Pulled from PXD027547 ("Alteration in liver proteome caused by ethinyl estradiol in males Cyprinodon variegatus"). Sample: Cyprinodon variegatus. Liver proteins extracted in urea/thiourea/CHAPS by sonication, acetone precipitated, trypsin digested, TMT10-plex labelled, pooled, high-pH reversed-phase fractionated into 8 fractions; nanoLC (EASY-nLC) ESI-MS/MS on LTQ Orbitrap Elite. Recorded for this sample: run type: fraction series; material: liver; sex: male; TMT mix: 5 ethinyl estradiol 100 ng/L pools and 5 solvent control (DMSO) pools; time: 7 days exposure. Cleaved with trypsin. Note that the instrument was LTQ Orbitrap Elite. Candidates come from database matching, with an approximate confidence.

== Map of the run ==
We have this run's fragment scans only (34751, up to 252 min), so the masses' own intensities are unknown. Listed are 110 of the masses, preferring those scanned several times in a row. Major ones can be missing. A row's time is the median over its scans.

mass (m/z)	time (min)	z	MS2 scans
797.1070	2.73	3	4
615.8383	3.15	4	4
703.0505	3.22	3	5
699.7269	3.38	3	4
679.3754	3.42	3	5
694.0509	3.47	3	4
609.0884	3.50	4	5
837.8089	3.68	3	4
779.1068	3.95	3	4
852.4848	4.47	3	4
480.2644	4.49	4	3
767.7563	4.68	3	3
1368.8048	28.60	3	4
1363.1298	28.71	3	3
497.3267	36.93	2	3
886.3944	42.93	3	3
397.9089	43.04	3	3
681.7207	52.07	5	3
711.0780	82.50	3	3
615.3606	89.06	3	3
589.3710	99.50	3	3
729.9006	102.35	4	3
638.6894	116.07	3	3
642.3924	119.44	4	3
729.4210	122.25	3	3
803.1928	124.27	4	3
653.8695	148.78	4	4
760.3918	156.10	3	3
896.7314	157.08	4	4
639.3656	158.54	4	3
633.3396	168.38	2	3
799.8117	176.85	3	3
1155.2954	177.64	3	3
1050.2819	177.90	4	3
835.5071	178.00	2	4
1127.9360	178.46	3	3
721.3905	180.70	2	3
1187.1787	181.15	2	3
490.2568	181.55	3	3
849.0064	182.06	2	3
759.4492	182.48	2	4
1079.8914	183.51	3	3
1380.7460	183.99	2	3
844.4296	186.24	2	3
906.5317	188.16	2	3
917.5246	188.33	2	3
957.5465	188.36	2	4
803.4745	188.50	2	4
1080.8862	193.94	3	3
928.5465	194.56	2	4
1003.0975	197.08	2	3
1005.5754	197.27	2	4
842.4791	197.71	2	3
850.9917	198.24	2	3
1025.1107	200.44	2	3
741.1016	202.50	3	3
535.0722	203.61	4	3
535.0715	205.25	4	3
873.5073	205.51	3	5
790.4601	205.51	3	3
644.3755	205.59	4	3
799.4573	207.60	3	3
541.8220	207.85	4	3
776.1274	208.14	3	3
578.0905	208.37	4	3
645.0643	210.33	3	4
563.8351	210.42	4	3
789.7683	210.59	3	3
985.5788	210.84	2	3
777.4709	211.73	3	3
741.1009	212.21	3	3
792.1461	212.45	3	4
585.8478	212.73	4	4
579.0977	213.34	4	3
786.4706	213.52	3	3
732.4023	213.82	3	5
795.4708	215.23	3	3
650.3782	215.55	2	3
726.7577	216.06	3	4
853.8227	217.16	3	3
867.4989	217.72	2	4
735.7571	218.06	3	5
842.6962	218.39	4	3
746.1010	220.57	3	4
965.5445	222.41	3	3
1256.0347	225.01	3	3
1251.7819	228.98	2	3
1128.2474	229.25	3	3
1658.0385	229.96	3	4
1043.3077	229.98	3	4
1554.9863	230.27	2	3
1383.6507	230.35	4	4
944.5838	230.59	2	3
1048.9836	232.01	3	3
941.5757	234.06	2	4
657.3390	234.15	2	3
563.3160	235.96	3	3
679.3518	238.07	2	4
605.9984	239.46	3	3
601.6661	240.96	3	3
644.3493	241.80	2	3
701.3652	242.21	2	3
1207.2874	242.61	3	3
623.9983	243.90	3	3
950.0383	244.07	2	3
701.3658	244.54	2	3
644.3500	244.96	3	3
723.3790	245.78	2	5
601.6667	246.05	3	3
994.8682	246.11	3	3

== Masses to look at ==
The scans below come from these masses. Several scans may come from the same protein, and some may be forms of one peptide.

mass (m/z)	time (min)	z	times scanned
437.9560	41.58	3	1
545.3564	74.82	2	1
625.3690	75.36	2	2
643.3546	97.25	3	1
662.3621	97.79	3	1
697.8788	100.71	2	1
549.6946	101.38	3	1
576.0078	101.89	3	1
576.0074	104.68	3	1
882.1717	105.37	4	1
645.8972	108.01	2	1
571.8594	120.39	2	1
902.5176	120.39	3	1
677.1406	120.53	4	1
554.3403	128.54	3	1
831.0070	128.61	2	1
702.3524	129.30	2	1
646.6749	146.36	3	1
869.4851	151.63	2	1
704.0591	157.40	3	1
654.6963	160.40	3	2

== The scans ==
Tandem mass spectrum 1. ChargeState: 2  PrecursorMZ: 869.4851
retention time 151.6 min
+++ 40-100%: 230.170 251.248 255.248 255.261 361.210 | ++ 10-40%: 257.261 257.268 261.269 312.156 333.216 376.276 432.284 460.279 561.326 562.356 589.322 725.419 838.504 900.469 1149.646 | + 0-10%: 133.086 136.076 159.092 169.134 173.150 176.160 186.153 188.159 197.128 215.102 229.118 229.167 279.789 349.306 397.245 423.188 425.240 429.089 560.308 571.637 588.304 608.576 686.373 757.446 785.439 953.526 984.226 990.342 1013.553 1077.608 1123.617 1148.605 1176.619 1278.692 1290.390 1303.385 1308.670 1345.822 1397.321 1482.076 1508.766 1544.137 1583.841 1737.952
Best match: (+229.16)-MVEPVDLYWK(+229.16)
Match confidence: 99%
Not ruled out: none
Interpreted peaks: 136.076 (Y immonium), 159.092 (W immonium), 230.170 (tag ion), 312.156 (PVD internal), 333.216 (a1+), 361.210 (b1+), 376.276 (y1+), 425.240 (VEPV internal), 432.284 (a2+), 460.279 (b2+), 561.326 (a3+), 562.356 (y2+), 588.304 (PVDLY internal), 589.322 (b3+), 686.373 (b4+), 725.419 (y3+), 757.446 (a5+), 785.439 (b5+), 838.504 (y4+), 900.469 (b6+), 953.526 (y5+), 1013.553 (b7+), 1149.646 (y7+), 1176.619 (b8+), 1278.692 (y8+), 1737.952 (prec+)

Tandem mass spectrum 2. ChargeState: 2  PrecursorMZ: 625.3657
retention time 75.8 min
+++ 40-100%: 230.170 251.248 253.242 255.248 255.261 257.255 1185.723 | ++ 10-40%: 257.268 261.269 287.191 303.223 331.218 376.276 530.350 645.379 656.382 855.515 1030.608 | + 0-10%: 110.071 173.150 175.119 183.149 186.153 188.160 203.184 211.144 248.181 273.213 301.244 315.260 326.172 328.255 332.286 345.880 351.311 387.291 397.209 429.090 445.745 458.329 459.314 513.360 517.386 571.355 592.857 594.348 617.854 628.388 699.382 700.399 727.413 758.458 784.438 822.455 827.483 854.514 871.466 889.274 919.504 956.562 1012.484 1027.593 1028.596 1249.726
Best match: (+229.16)-TPLDAM(+15.99)K(+229.16)
Match confidence: 90%
Not ruled out: none
Interpreted peaks: 230.170 (tag ion), 303.223 (a1+), 331.218 (b1+), 376.276 (y1+), 459.314 (y2-CH4SO+), 513.360 (a3+), 530.350 (y3-CH4SO+), 594.348 (y3+), 628.388 (a4+), 645.379 (y4-CH4SO+), 656.382 (b4+), 727.413 (b5+), 758.458 (y5-CH4SO+), 822.455 (y5+), 855.515 (y6-CH4SO+), 919.504 (y6+), 1249.726 (prec+)

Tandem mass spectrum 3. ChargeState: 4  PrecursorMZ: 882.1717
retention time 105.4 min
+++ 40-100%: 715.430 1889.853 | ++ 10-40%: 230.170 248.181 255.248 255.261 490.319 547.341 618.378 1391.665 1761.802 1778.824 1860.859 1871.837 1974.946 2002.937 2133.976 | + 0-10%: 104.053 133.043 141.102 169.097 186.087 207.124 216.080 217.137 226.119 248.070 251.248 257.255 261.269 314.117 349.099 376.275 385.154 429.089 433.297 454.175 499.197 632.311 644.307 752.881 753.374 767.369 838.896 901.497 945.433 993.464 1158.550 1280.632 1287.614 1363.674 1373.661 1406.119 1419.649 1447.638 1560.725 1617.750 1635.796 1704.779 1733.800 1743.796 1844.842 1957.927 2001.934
Best match: (+229.16)-C(+57.02)GLAN(-17.03)PHTSHC(+57.02)LGSGQIMISC(+57.02)MGEPAGGGK(+229.16)
Match confidence: 65%
Not ruled out: none
Interpreted peaks: 104.053 (M immonium), 133.043 (C(cam) immonium), 141.102 (PA-CO internal), 169.097 (PA internal), 186.087 (GQ internal), 226.119 (PAG internal), 230.170 (tag ion), 248.070 (SC(+57.02) internal), 349.099 (C(+57.02)MG internal), 376.275 (y1+), 433.297 (y2+), 490.319 (y3+), 547.341 (y4+), 618.378 (y5+), 644.307 (b10++), 715.430 (y6+), 901.497 (y8+), 945.433 (b16++), 993.464 (b17-NH3++), 1158.550 (b20-H2O++), 1287.614 (b10+), 1406.119 (b24++), 1419.649 (a11+), 1447.638 (b11+), 1560.725 (b12+), 1617.750 (b13+), 1704.779 (b14+), 1733.800 (a15+), 1743.796 (b15-H2O+), 1761.802 (b15+), 1871.837 (b16-H2O+), 1889.853 (b16+), 1974.946 (a17+), 2002.937 (b17+), 2133.976 (b18+)

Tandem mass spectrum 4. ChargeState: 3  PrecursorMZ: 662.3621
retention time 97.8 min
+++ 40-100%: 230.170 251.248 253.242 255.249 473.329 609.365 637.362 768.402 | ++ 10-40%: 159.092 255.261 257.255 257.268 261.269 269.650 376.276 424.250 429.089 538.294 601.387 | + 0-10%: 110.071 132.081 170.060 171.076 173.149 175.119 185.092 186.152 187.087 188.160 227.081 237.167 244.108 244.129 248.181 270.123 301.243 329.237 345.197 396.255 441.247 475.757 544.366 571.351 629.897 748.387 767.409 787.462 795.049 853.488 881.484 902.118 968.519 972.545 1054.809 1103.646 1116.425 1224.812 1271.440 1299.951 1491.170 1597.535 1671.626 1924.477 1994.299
Best match: (+229.16)-H(+57.02)NVMISTEWGAPK(+229.16)
Match confidence: 90%
Not ruled out: none
Interpreted peaks: 110.071 (H immonium), 159.092 (W immonium), 230.170 (tag ion), 237.167 (y2++), 244.108 (WG internal), 269.650 (b2++), 376.276 (y1+), 396.255 (a1+), 424.250 (b1+), 441.247 (b5++), 473.329 (y2+), 475.757 (b6-H2O++), 538.294 (b2+), 544.366 (y3+), 601.387 (y4+), 609.365 (a3+), 637.362 (b3+), 768.402 (b4+), 787.462 (y5+), 853.488 (a5+), 881.484 (b5+), 968.519 (b6+)

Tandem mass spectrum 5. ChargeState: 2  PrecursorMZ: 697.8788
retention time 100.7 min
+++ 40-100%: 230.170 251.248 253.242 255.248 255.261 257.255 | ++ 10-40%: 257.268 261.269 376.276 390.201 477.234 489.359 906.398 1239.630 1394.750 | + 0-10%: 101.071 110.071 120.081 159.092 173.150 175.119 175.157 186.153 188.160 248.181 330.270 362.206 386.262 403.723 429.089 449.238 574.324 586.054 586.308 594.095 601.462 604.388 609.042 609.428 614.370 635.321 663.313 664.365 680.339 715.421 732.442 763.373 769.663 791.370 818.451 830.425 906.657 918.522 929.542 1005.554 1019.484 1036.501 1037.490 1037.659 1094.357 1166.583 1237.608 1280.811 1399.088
Best match: (+229.16)-C(+57.02)SWQDLK(+229.16)
Match confidence: 99%
Not ruled out: none
Interpreted peaks: 101.071 (Q immonium), 159.092 (W immonium), 230.170 (tag ion), 362.206 (a1+), 376.276 (y1+), 390.201 (b1+), 449.238 (a2+), 477.234 (b2+), 489.359 (y2+), 604.388 (y3+), 635.321 (a3+), 663.313 (b3+), 715.421 (y4-NH3+), 732.442 (y4+), 763.373 (a4+), 791.370 (b4+), 906.398 (b5+), 918.522 (y5+), 1005.554 (y6+), 1019.484 (b6+), 1394.750 (prec+)

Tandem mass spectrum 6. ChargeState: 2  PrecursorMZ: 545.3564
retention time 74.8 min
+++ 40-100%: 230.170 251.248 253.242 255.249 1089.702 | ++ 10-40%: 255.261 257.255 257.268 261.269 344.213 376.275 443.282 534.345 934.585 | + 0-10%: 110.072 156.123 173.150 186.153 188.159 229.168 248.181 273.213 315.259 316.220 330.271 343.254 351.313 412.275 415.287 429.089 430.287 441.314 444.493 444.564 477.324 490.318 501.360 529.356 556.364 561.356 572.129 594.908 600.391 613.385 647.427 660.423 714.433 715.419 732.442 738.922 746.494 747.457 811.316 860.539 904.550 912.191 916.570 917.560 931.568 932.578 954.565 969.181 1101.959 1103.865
Best match: (+229.16)-VTVAGGK(+229.16)
Match confidence: 30%
Not ruled out: none
Interpreted peaks: 230.170 (tag ion), 376.275 (y1+), 412.275 (b2-H2O+), 415.287 (y2-H2O+), 430.287 (b2+), 490.318 (y3+), 501.360 (a3+), 529.356 (b3+), 561.356 (y4+), 600.391 (b4+), 660.423 (y5+), 714.433 (b6+), 1089.702 (prec+)

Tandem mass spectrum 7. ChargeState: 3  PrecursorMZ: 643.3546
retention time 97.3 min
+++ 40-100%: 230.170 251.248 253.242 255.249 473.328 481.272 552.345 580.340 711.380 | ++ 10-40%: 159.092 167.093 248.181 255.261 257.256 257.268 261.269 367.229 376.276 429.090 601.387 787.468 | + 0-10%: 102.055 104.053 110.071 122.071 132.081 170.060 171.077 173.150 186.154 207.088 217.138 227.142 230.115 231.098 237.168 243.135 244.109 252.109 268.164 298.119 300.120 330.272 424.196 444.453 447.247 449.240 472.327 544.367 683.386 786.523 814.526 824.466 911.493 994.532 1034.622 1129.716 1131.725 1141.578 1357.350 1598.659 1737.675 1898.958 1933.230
Compared with scan 4, the neutral mass is about 57.02 Da lighter. Recurring here: that scan's y1+, y2+, y2++, y3+, y4+ and y5+. Shifted by that mass: scan 4's b1+ to 367.229, b2+ to 481.272, b3+ to 580.340, b4+ to 711.380, b5+ to 824.466.
Best match: (+229.16)-HNVMISTEWGAPK(+229.16)
Match confidence: 99%
Not ruled out: none
Interpreted peaks: 102.055 (E immonium), 104.053 (M immonium), 110.071 (H immonium), 159.092 (W immonium), 230.170 (tag ion), 231.098 (TE internal), 237.168 (y2++), 244.109 (WG internal), 367.229 (b1+), 376.276 (y1+), 447.247 (b6-H2O++), 473.328 (y2+), 481.272 (b2+), 544.367 (y3+), 552.345 (a3+), 580.340 (b3+), 601.387 (y4+), 683.386 (a4+), 711.380 (b4+), 787.468 (y5+), 824.466 (b5+), 911.493 (b6+), 994.532 (b7-H2O+), 1141.578 (b8+)

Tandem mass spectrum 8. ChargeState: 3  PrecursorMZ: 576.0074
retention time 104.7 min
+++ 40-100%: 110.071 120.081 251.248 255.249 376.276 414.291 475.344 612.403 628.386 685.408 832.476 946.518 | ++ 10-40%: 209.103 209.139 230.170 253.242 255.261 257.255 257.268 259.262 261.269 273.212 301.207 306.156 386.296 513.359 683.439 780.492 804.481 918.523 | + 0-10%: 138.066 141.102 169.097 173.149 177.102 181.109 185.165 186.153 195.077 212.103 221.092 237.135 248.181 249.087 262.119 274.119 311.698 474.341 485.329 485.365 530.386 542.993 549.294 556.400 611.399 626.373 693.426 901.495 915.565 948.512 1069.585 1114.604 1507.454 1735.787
Best match: (+229.16)-ALVN(+0.98)GFNPAHVK(+229.16)
Match confidence: 99%
Not ruled out: none
Interpreted peaks: 110.071 (H immonium), 120.081 (F immonium), 141.102 (PA-CO internal), 169.097 (PA internal), 181.109 (AH-CO internal), 209.103 (AH internal), 209.139 (HV-CO internal), 212.103 (NP internal), 230.170 (tag ion), 237.135 (HV internal), 262.119 (FN internal), 273.212 (a1+), 301.207 (b1+), 306.156 (PAH internal), 376.276 (y1+), 386.296 (a2+), 414.291 (b2+), 475.344 (y2+), 485.365 (a3+), 513.359 (b3+), 612.403 (y3+), 628.386 (b4+), 683.439 (y4+), 685.408 (b5+), 780.492 (y5+), 804.481 (a6+), 832.476 (b6+), 918.523 (a7+), 946.518 (b7+), 1114.604 (b9+)

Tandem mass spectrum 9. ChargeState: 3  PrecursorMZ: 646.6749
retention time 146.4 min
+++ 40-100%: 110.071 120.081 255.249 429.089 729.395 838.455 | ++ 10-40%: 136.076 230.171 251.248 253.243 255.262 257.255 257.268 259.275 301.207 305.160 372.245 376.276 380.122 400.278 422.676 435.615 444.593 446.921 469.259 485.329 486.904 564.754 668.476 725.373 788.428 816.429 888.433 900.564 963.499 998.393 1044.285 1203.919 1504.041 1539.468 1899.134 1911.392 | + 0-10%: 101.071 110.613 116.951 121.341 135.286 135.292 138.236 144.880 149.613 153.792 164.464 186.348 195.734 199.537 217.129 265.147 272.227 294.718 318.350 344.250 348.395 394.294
Best match: (+229.16)-AALEDSFHLQQFFR
Match confidence: 99%
Not ruled out: none
Interpreted peaks: 101.071 (Q immonium), 110.071 (H immonium), 120.081 (F immonium), 230.171 (tag ion), 301.207 (b1+), 305.160 (y2-NH3+), 344.250 (a2+), 372.245 (b2+), 469.259 (y3+), 485.329 (b3+), 725.373 (y5+), 729.395 (b5+), 816.429 (b6+), 838.455 (y6+), 963.499 (b7+)

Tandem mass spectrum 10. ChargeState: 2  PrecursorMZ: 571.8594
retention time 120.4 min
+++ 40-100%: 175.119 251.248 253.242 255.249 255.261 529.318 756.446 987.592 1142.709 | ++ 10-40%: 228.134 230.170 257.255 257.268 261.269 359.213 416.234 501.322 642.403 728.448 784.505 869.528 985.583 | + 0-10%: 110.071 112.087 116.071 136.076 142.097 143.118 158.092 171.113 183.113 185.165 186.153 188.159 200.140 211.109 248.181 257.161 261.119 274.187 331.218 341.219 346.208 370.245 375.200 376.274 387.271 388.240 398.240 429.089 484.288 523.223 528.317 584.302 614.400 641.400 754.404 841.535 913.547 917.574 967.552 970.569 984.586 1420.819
Best match: (+229.16)-EGILNLVR
Match confidence: 99%
Not ruled out: none
Interpreted peaks: 112.087 (R-NH3 immonium), 158.092 (y1-NH3+), 175.119 (y1+), 230.170 (tag ion), 257.161 (y2-NH3+), 274.187 (y2+), 331.218 (a1+), 341.219 (ILN internal), 359.213 (b1+), 370.245 (y3-NH3+), 387.271 (y3+), 388.240 (a2+), 398.240 (GILN internal), 416.234 (b2+), 484.288 (y4-NH3+), 529.318 (b3+), 614.400 (y5+), 642.403 (b4+), 728.448 (a5+), 756.446 (b5+), 784.505 (y7+), 841.535 (a6+), 869.528 (b6+), 1142.709 (prec+)

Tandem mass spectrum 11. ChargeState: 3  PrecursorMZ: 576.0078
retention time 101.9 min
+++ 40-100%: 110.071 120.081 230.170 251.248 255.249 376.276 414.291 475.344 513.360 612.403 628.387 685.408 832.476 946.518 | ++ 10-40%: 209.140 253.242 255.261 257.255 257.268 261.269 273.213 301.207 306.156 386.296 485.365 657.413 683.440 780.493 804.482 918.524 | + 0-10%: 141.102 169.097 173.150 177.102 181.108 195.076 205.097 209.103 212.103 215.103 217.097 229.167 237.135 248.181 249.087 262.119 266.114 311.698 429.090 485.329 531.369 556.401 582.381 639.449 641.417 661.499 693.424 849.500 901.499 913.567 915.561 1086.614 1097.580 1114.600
The same precursor as scan 8, but 3 min earlier. The peaks in common include that scan's b6+, b7+, b9+, y1+, y2+, y3+, y4+ and y5+.
Best match: (+229.16)-ALVN(+0.98)GFNPAHVK(+229.16)
Match confidence: 99%
Not ruled out: none
Interpreted peaks: 110.071 (H immonium), 120.081 (F immonium), 141.102 (PA-CO internal), 169.097 (PA internal), 177.102 (GF-CO internal), 181.108 (AH-CO internal), 205.097 (GF internal), 209.103 (AH internal), 209.140 (HV-CO internal), 212.103 (NP internal), 215.103 (VN(+0.98) internal), 230.170 (tag ion), 237.135 (HV internal), 262.119 (FN internal), 273.213 (a1+), 301.207 (b1+), 306.156 (PAH internal), 376.276 (y1+), 386.296 (a2+), 414.291 (b2+), 475.344 (y2+), 485.365 (a3+), 513.360 (b3+), 612.403 (y3+), 628.387 (b4+), 657.413 (a5+), 683.440 (y4+), 685.408 (b5+), 780.493 (y5+), 804.482 (a6+), 832.476 (b6+), 918.524 (a7+), 946.518 (b7+), 1086.614 (a9+), 1097.580 (b9-NH3+), 1114.600 (b9+)

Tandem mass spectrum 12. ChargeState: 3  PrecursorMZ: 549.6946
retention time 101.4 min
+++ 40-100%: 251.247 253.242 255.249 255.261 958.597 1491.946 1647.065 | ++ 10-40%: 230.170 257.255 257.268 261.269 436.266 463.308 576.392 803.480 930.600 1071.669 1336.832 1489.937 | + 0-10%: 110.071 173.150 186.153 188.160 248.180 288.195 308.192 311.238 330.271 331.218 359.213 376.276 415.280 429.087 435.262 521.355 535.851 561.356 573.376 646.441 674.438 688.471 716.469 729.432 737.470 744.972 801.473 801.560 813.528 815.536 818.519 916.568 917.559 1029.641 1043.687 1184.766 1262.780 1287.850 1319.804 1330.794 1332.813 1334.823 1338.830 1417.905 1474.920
Best match: (+229.16)-EK(+229.16)LEILSK(+229.16)
Match confidence: 99%
Not ruled out: none
Interpreted peaks: 230.170 (tag ion), 331.218 (a1+), 359.213 (b1+), 376.276 (y1+), 415.280 (b3++), 463.308 (y2+), 576.392 (y3+), 688.471 (a2+), 716.469 (b2+), 801.560 (a3+), 818.519 (y5+), 930.600 (a4+), 958.597 (b4+), 1184.766 (b6+), 1647.065 (prec+)

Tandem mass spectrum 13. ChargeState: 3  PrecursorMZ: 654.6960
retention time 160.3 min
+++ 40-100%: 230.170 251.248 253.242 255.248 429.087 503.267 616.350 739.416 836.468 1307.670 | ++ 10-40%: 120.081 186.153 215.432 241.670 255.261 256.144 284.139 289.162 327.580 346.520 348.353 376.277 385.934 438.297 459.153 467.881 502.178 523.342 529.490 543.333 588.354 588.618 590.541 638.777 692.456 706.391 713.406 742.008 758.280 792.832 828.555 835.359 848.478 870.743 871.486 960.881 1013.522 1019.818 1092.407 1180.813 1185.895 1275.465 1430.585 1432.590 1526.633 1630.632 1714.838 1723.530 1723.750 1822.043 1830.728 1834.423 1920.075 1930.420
Best match: (+229.16)-DGTLPWNLPSEFK(+229.16)
Match confidence: 99%
Not ruled out: none
Interpreted peaks: 120.081 (F immonium), 230.170 (tag ion), 376.277 (y1+), 503.267 (b3+), 523.342 (y2+), 588.354 (a4+), 616.350 (b4+), 713.406 (b5+), 739.416 (y4+), 836.468 (y5+), 1013.522 (b7+)

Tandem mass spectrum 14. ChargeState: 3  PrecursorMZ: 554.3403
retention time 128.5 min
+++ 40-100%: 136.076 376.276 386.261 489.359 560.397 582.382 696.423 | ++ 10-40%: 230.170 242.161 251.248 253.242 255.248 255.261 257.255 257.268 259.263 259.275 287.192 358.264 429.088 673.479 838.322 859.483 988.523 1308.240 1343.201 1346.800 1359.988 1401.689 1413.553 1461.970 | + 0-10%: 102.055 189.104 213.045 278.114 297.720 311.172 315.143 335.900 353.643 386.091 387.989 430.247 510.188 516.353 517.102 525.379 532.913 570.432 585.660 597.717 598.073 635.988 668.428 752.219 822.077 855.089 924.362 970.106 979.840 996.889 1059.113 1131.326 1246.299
Best match: (+229.16)-GVPVNYELALK(+229.16)
Match confidence: 99%
Not ruled out: none
Interpreted peaks: 102.055 (E immonium), 136.076 (Y immonium), 230.170 (tag ion), 278.114 (NY internal), 287.192 (b1+), 311.172 (PVN internal), 358.264 (a2+), 376.276 (y1+), 386.261 (b2+), 489.359 (y2+), 560.397 (y3+), 582.382 (b4+), 668.428 (a5+), 673.479 (y4+), 696.423 (b5+), 859.483 (b6+), 988.523 (b7+)

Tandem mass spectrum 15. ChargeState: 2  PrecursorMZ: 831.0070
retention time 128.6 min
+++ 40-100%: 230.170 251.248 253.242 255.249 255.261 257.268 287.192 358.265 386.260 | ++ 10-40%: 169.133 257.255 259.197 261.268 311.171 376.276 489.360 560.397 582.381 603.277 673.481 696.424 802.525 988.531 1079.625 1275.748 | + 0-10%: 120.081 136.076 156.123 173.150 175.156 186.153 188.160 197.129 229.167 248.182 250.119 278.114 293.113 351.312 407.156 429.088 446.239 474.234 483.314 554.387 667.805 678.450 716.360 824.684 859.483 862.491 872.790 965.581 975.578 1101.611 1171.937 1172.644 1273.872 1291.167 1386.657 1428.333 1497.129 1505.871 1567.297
Same neutral mass as scan 14, at another charge and at about the same time. Recurring here: that scan's b4+, b5+, b6+, b7+, y1+, y2+, y3+ and y4+.
Best match: (+229.16)-GVPVNYELALK(+229.16)
Match confidence: 99%
Not ruled out: none
Interpreted peaks: 136.076 (Y immonium), 230.170 (tag ion), 259.197 (a1+), 287.192 (b1+), 311.171 (PVN internal), 358.265 (a2+), 376.276 (y1+), 386.260 (b2+), 407.156 (NYE internal), 474.234 (PVNY internal), 483.314 (b3+), 489.360 (y2+), 554.387 (a4+), 560.397 (y3+), 582.381 (b4+), 603.277 (PVNYE internal), 673.481 (y4+), 696.424 (b5+), 716.360 (PVNYEL internal), 802.525 (y5+), 859.483 (b6+), 965.581 (y6+), 988.531 (b7+), 1079.625 (y7+), 1101.611 (b8+), 1172.644 (b9+), 1275.748 (y9+)

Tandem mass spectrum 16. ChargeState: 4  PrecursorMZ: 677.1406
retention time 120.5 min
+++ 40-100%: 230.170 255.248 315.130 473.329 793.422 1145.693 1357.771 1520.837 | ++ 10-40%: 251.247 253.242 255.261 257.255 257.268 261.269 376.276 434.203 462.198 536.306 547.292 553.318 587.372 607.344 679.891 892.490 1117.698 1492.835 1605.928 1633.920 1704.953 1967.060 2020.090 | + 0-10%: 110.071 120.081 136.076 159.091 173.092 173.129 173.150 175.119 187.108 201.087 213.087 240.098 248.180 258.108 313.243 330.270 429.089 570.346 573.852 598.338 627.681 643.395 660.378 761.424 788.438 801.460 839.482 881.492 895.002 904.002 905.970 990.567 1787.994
Best match: (+229.16)-TTDIQK(+229.16)PDYLATVDVNPK(+229.16)
Match confidence: 99%
Not ruled out: none
Interpreted peaks: 136.076 (Y immonium), 173.092 (AT internal), 213.087 (PD internal), 230.170 (tag ion), 376.276 (y1+), 473.329 (y2+), 547.292 (b3+), 570.346 (y3-NH3+), 587.372 (y3+), 660.378 (b4+), 788.438 (b5+), 801.460 (y5+), 1117.698 (a6+), 1145.693 (b6+), 1357.771 (b8+), 1492.835 (a9+), 1520.837 (b9+), 1605.928 (a10+), 1633.920 (b10+), 1704.953 (b11+), 1787.994 (b12-H2O+), 2020.090 (b14+)

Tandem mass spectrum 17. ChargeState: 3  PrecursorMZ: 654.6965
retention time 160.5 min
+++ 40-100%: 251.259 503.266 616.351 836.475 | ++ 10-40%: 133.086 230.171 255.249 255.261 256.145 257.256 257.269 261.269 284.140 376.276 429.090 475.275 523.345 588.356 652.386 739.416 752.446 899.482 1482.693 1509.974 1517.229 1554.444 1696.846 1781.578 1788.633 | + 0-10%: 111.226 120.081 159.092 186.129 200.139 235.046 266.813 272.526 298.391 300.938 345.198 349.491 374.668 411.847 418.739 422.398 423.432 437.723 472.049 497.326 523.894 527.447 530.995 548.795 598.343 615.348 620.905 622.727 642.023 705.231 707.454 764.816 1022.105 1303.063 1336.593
Same precursor as scan 13 and at about the same time. Shared peaks include that scan's b3+, b4+, y1+, y2+, y4+ and y5+.
Best match: (+229.16)-DGTLPWNLPSEFK(+229.16)
Match confidence: 99%
Not ruled out: none
Interpreted peaks: 120.081 (F immonium), 159.092 (W immonium), 230.171 (tag ion), 345.198 (b1+), 376.276 (y1+), 418.739 (y5++), 503.266 (b3+), 523.345 (y2+), 588.356 (a4+), 598.343 (b4-H2O+), 616.351 (b4+), 652.386 (y3+), 739.416 (y4+), 836.475 (y5+), 899.482 (b6+)

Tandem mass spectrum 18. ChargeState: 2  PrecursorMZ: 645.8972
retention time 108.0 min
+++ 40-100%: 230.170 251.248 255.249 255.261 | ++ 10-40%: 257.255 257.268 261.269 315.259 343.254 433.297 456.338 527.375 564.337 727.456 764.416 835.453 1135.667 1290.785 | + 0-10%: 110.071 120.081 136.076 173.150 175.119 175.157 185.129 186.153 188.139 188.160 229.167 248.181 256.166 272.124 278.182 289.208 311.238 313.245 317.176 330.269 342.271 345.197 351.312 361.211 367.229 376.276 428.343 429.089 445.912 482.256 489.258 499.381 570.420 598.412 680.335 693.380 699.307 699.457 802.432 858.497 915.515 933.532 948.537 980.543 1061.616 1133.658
Best match: (+229.16)-LIAAEMGK(+229.16)
Match confidence: 99%
Not ruled out: none
Interpreted peaks: 230.170 (tag ion), 256.166 (IAA internal), 272.124 (AAE internal), 315.259 (a1+), 343.254 (b1+), 376.276 (y1+), 428.343 (a2+), 433.297 (y2+), 456.338 (b2+), 499.381 (a3+), 527.375 (b3+), 564.337 (y3+), 570.420 (a4+), 598.412 (b4+), 693.380 (y4+), 699.457 (a5+), 727.456 (b5+), 764.416 (y5+), 835.453 (y6+), 858.497 (b6+), 915.515 (b7+), 948.537 (y7+), 1290.785 (prec+)

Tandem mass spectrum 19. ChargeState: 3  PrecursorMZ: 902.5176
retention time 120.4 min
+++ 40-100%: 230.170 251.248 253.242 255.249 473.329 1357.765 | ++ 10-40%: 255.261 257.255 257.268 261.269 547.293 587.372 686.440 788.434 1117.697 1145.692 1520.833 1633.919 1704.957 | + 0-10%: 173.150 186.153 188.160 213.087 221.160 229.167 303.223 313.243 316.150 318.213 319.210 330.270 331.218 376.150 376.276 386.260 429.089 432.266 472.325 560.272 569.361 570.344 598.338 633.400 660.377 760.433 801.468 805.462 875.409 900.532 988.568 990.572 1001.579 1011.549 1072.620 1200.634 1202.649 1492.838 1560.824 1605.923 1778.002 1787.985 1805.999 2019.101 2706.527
Same neutral mass as scan 16, in a different charge state and at about the same time. The peaks in common include scan 16's b8+, b9+, b10+, b11+, y1+, y2+, y3+ and y5+.
Best match: (+229.16)-TTDIQK(+229.16)PDYLATVDVNPK(+229.16)
Match confidence: 99%
Not ruled out: none
Interpreted peaks: 230.170 (tag ion), 303.223 (a1+), 316.150 (TVD internal), 331.218 (b1+), 376.150 (PDY internal), 376.276 (y1+), 432.266 (b2+), 473.329 (y2+), 547.293 (b3+), 560.272 (PDYLA internal), 569.361 (y3-H2O+), 570.344 (y3-NH3+), 587.372 (y3+), 660.377 (b4+), 686.440 (y4+), 788.434 (b5+), 801.468 (y5+), 900.532 (y6+), 1001.579 (y7+), 1072.620 (y8+), 1117.697 (a6+), 1145.692 (b6+), 1357.765 (b8+), 1492.838 (a9+), 1520.833 (b9+), 1605.923 (a10+), 1633.919 (b10+), 1704.957 (b11+), 1778.002 (a12+), 1787.985 (b12-H2O+), 1805.999 (b12+)

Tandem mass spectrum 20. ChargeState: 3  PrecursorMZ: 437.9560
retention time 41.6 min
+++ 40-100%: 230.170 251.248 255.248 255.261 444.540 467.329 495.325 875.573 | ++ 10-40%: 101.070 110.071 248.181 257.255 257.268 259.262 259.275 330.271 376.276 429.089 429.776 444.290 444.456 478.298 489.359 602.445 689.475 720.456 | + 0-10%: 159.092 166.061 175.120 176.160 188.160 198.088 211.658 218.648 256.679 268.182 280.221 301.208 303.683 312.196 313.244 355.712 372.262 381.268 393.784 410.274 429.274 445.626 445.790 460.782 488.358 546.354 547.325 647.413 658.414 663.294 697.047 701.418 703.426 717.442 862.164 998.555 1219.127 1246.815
Best match: K(+229.16)HQSLLK(+229.16)
Match confidence: 70%
Not ruled out: none
Interpreted peaks: 101.070 (Q immonium), 110.071 (H immonium), 230.170 (tag ion), 303.683 (b3-NH3++), 312.196 (b3++), 330.271 (a1+), 355.712 (b4++), 376.276 (y1+), 467.329 (a2+), 478.298 (b2-NH3+), 489.359 (y2+), 495.325 (b2+), 602.445 (y3+), 689.475 (y4+)

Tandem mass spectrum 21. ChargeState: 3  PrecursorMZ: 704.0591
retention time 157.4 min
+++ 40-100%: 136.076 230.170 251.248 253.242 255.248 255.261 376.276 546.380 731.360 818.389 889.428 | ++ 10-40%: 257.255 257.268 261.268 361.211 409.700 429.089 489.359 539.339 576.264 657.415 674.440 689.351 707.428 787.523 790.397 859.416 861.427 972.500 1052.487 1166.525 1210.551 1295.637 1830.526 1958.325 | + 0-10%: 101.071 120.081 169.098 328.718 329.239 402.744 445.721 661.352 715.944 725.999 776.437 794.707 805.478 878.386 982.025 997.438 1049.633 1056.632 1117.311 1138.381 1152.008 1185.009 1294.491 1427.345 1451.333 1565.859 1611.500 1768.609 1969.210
Best match: (+229.16)-EGC(+57.02)LEAYTGIIQGLK(+229.16)
Match confidence: 99%
Not ruled out: none
Interpreted peaks: 101.071 (Q immonium), 136.076 (Y immonium), 230.170 (tag ion), 376.276 (y1+), 489.359 (y2+), 546.380 (y3+), 576.264 (b3+), 657.415 (y4-NH3+), 661.352 (a4+), 674.440 (y4+), 689.351 (b4+), 787.523 (y5+), 790.397 (a5+), 818.389 (b5+), 861.427 (a6+), 889.428 (b6+), 1052.487 (b7+), 1210.551 (b9+)

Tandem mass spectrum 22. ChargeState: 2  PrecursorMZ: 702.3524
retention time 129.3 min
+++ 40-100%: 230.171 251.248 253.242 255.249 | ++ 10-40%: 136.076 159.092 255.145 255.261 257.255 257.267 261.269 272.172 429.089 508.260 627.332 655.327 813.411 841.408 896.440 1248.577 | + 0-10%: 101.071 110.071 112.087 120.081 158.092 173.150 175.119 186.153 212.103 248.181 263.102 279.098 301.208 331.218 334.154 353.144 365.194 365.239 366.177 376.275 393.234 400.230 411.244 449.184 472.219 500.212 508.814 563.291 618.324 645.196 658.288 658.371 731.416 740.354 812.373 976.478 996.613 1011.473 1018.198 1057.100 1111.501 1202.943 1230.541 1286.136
Best match: (+229.16)-YDFWYQPR
Match confidence: 99%
Not ruled out: none
Interpreted peaks: 101.071 (Q immonium), 112.087 (R-NH3 immonium), 120.081 (F immonium), 136.076 (Y immonium), 158.092 (y1-NH3+), 159.092 (W immonium), 175.119 (y1+), 230.171 (tag ion), 255.145 (y2-NH3+), 272.172 (y2+), 365.239 (a1+), 393.234 (b1+), 400.230 (y3+), 449.184 (DFW internal), 508.260 (b2+), 563.291 (y4+), 627.332 (a3+), 655.327 (b3+), 813.411 (a4+), 841.408 (b4+), 896.440 (y6+), 1011.473 (y7+)

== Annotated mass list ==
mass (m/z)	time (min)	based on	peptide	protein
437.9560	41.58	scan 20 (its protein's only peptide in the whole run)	K(+229.16)HQSLLK(+229.16) (uncertain)	40S ribosomal protein S15 (A0A3Q2EC56), if the peptide is right (rests on one peptide)
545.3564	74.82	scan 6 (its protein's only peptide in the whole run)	(+229.16)-VTVAGGK(+229.16) (only a guess)	Hedgehog protein (A0A3Q2EI83), if the peptide is right (rests on one peptide)
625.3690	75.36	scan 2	(+229.16)-TPLDAM(+15.99)K(+229.16)	Methanethiol oxidase (A0A3Q2CXJ8)
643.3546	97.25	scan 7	(+229.16)-HNVMISTEWGAPK(+229.16)	Methanethiol oxidase (A0A3Q2CXJ8)
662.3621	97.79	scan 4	(+229.16)-H(+57.02)NVMISTEWGAPK(+229.16)	Methanethiol oxidase (A0A3Q2CXJ8)
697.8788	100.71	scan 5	(+229.16)-C(+57.02)SWQDLK(+229.16)	a variant or close relative of Serine/arginine-rich splicing factor 5 (A0A3Q2D7B0)
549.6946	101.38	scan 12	(+229.16)-EK(+229.16)LEILSK(+229.16)	Spectrin alpha, non-erythrocytic 1 (A0A3Q2CL27)
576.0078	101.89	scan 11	(+229.16)-ALVN(+0.98)GFNPAHVK(+229.16)	Methanethiol oxidase (A0A3Q2CXJ8)
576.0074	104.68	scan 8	(+229.16)-ALVN(+0.98)GFNPAHVK(+229.16)	Methanethiol oxidase (A0A3Q2CXJ8)
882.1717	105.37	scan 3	(+229.16)-C(+57.02)GLAN(-17.03)PHTSHC(+57.02)LGSGQIMISC(+57.02)MGEPAGGGK(+229.16) (uncertain)	Methanethiol oxidase (A0A3Q2CXJ8), if the peptide is right
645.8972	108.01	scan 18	(+229.16)-LIAAEMGK(+229.16)	ethanolamine kinase (A0A3Q2GK70)
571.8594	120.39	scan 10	(+229.16)-EGILNLVR	ethanolamine kinase (A0A3Q2GK70)
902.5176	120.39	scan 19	(+229.16)-TTDIQK(+229.16)PDYLATVDVNPK(+229.16)	Methanethiol oxidase (A0A3Q2CXJ8)
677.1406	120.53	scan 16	(+229.16)-TTDIQK(+229.16)PDYLATVDVNPK(+229.16)	Methanethiol oxidase (A0A3Q2CXJ8)
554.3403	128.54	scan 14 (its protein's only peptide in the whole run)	(+229.16)-GVPVNYELALK(+229.16)	Protein sel-1 homolog 1 (A0A3Q2DFV6) (rests on one peptide)
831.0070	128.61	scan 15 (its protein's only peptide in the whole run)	(+229.16)-GVPVNYELALK(+229.16)	Protein sel-1 homolog 1 (A0A3Q2DFV6) (rests on one peptide)
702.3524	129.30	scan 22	(+229.16)-YDFWYQPR	Methanethiol oxidase (A0A3Q2CXJ8)
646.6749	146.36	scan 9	(+229.16)-AALEDSFHLQQFFR	Spectrin alpha, non-erythrocytic 1 (A0A3Q2CL27)
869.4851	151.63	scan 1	(+229.16)-MVEPVDLYWK(+229.16)	Methanethiol oxidase (A0A3Q2CXJ8)
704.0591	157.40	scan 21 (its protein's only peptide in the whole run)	(+229.16)-EGC(+57.02)LEAYTGIIQGLK(+229.16)	Karyopherin (importin) beta 1 (A0A3Q2GIG0) (rests on one peptide)
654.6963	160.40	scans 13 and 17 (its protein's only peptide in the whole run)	(+229.16)-DGTLPWNLPSEFK(+229.16)	dihydrofolate reductase (A0A3Q2EAA7) (rests on one peptide)

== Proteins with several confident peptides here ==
- Scans 1, 2, 4, 7, 8, 11, 16, 19 and 22: 6 peptides of Methanethiol oxidase (A0A3Q2CXJ8). These scans cover residues 13-19, 34-51, 120-129 and 187-219 of its 472 residues. Scan 3 may belong here too.
- Scans 9 and 12: 2 peptides of Spectrin alpha, non-erythrocytic 1 (A0A3Q2CL27). These scans cover residues 180-187 and 307-320 of its 453 residues.
- Scans 10 and 18: 2 peptides of ethanolamine kinase (A0A3Q2GK70). These scans cover residues 26-33 and 136-143 of its 372 residues.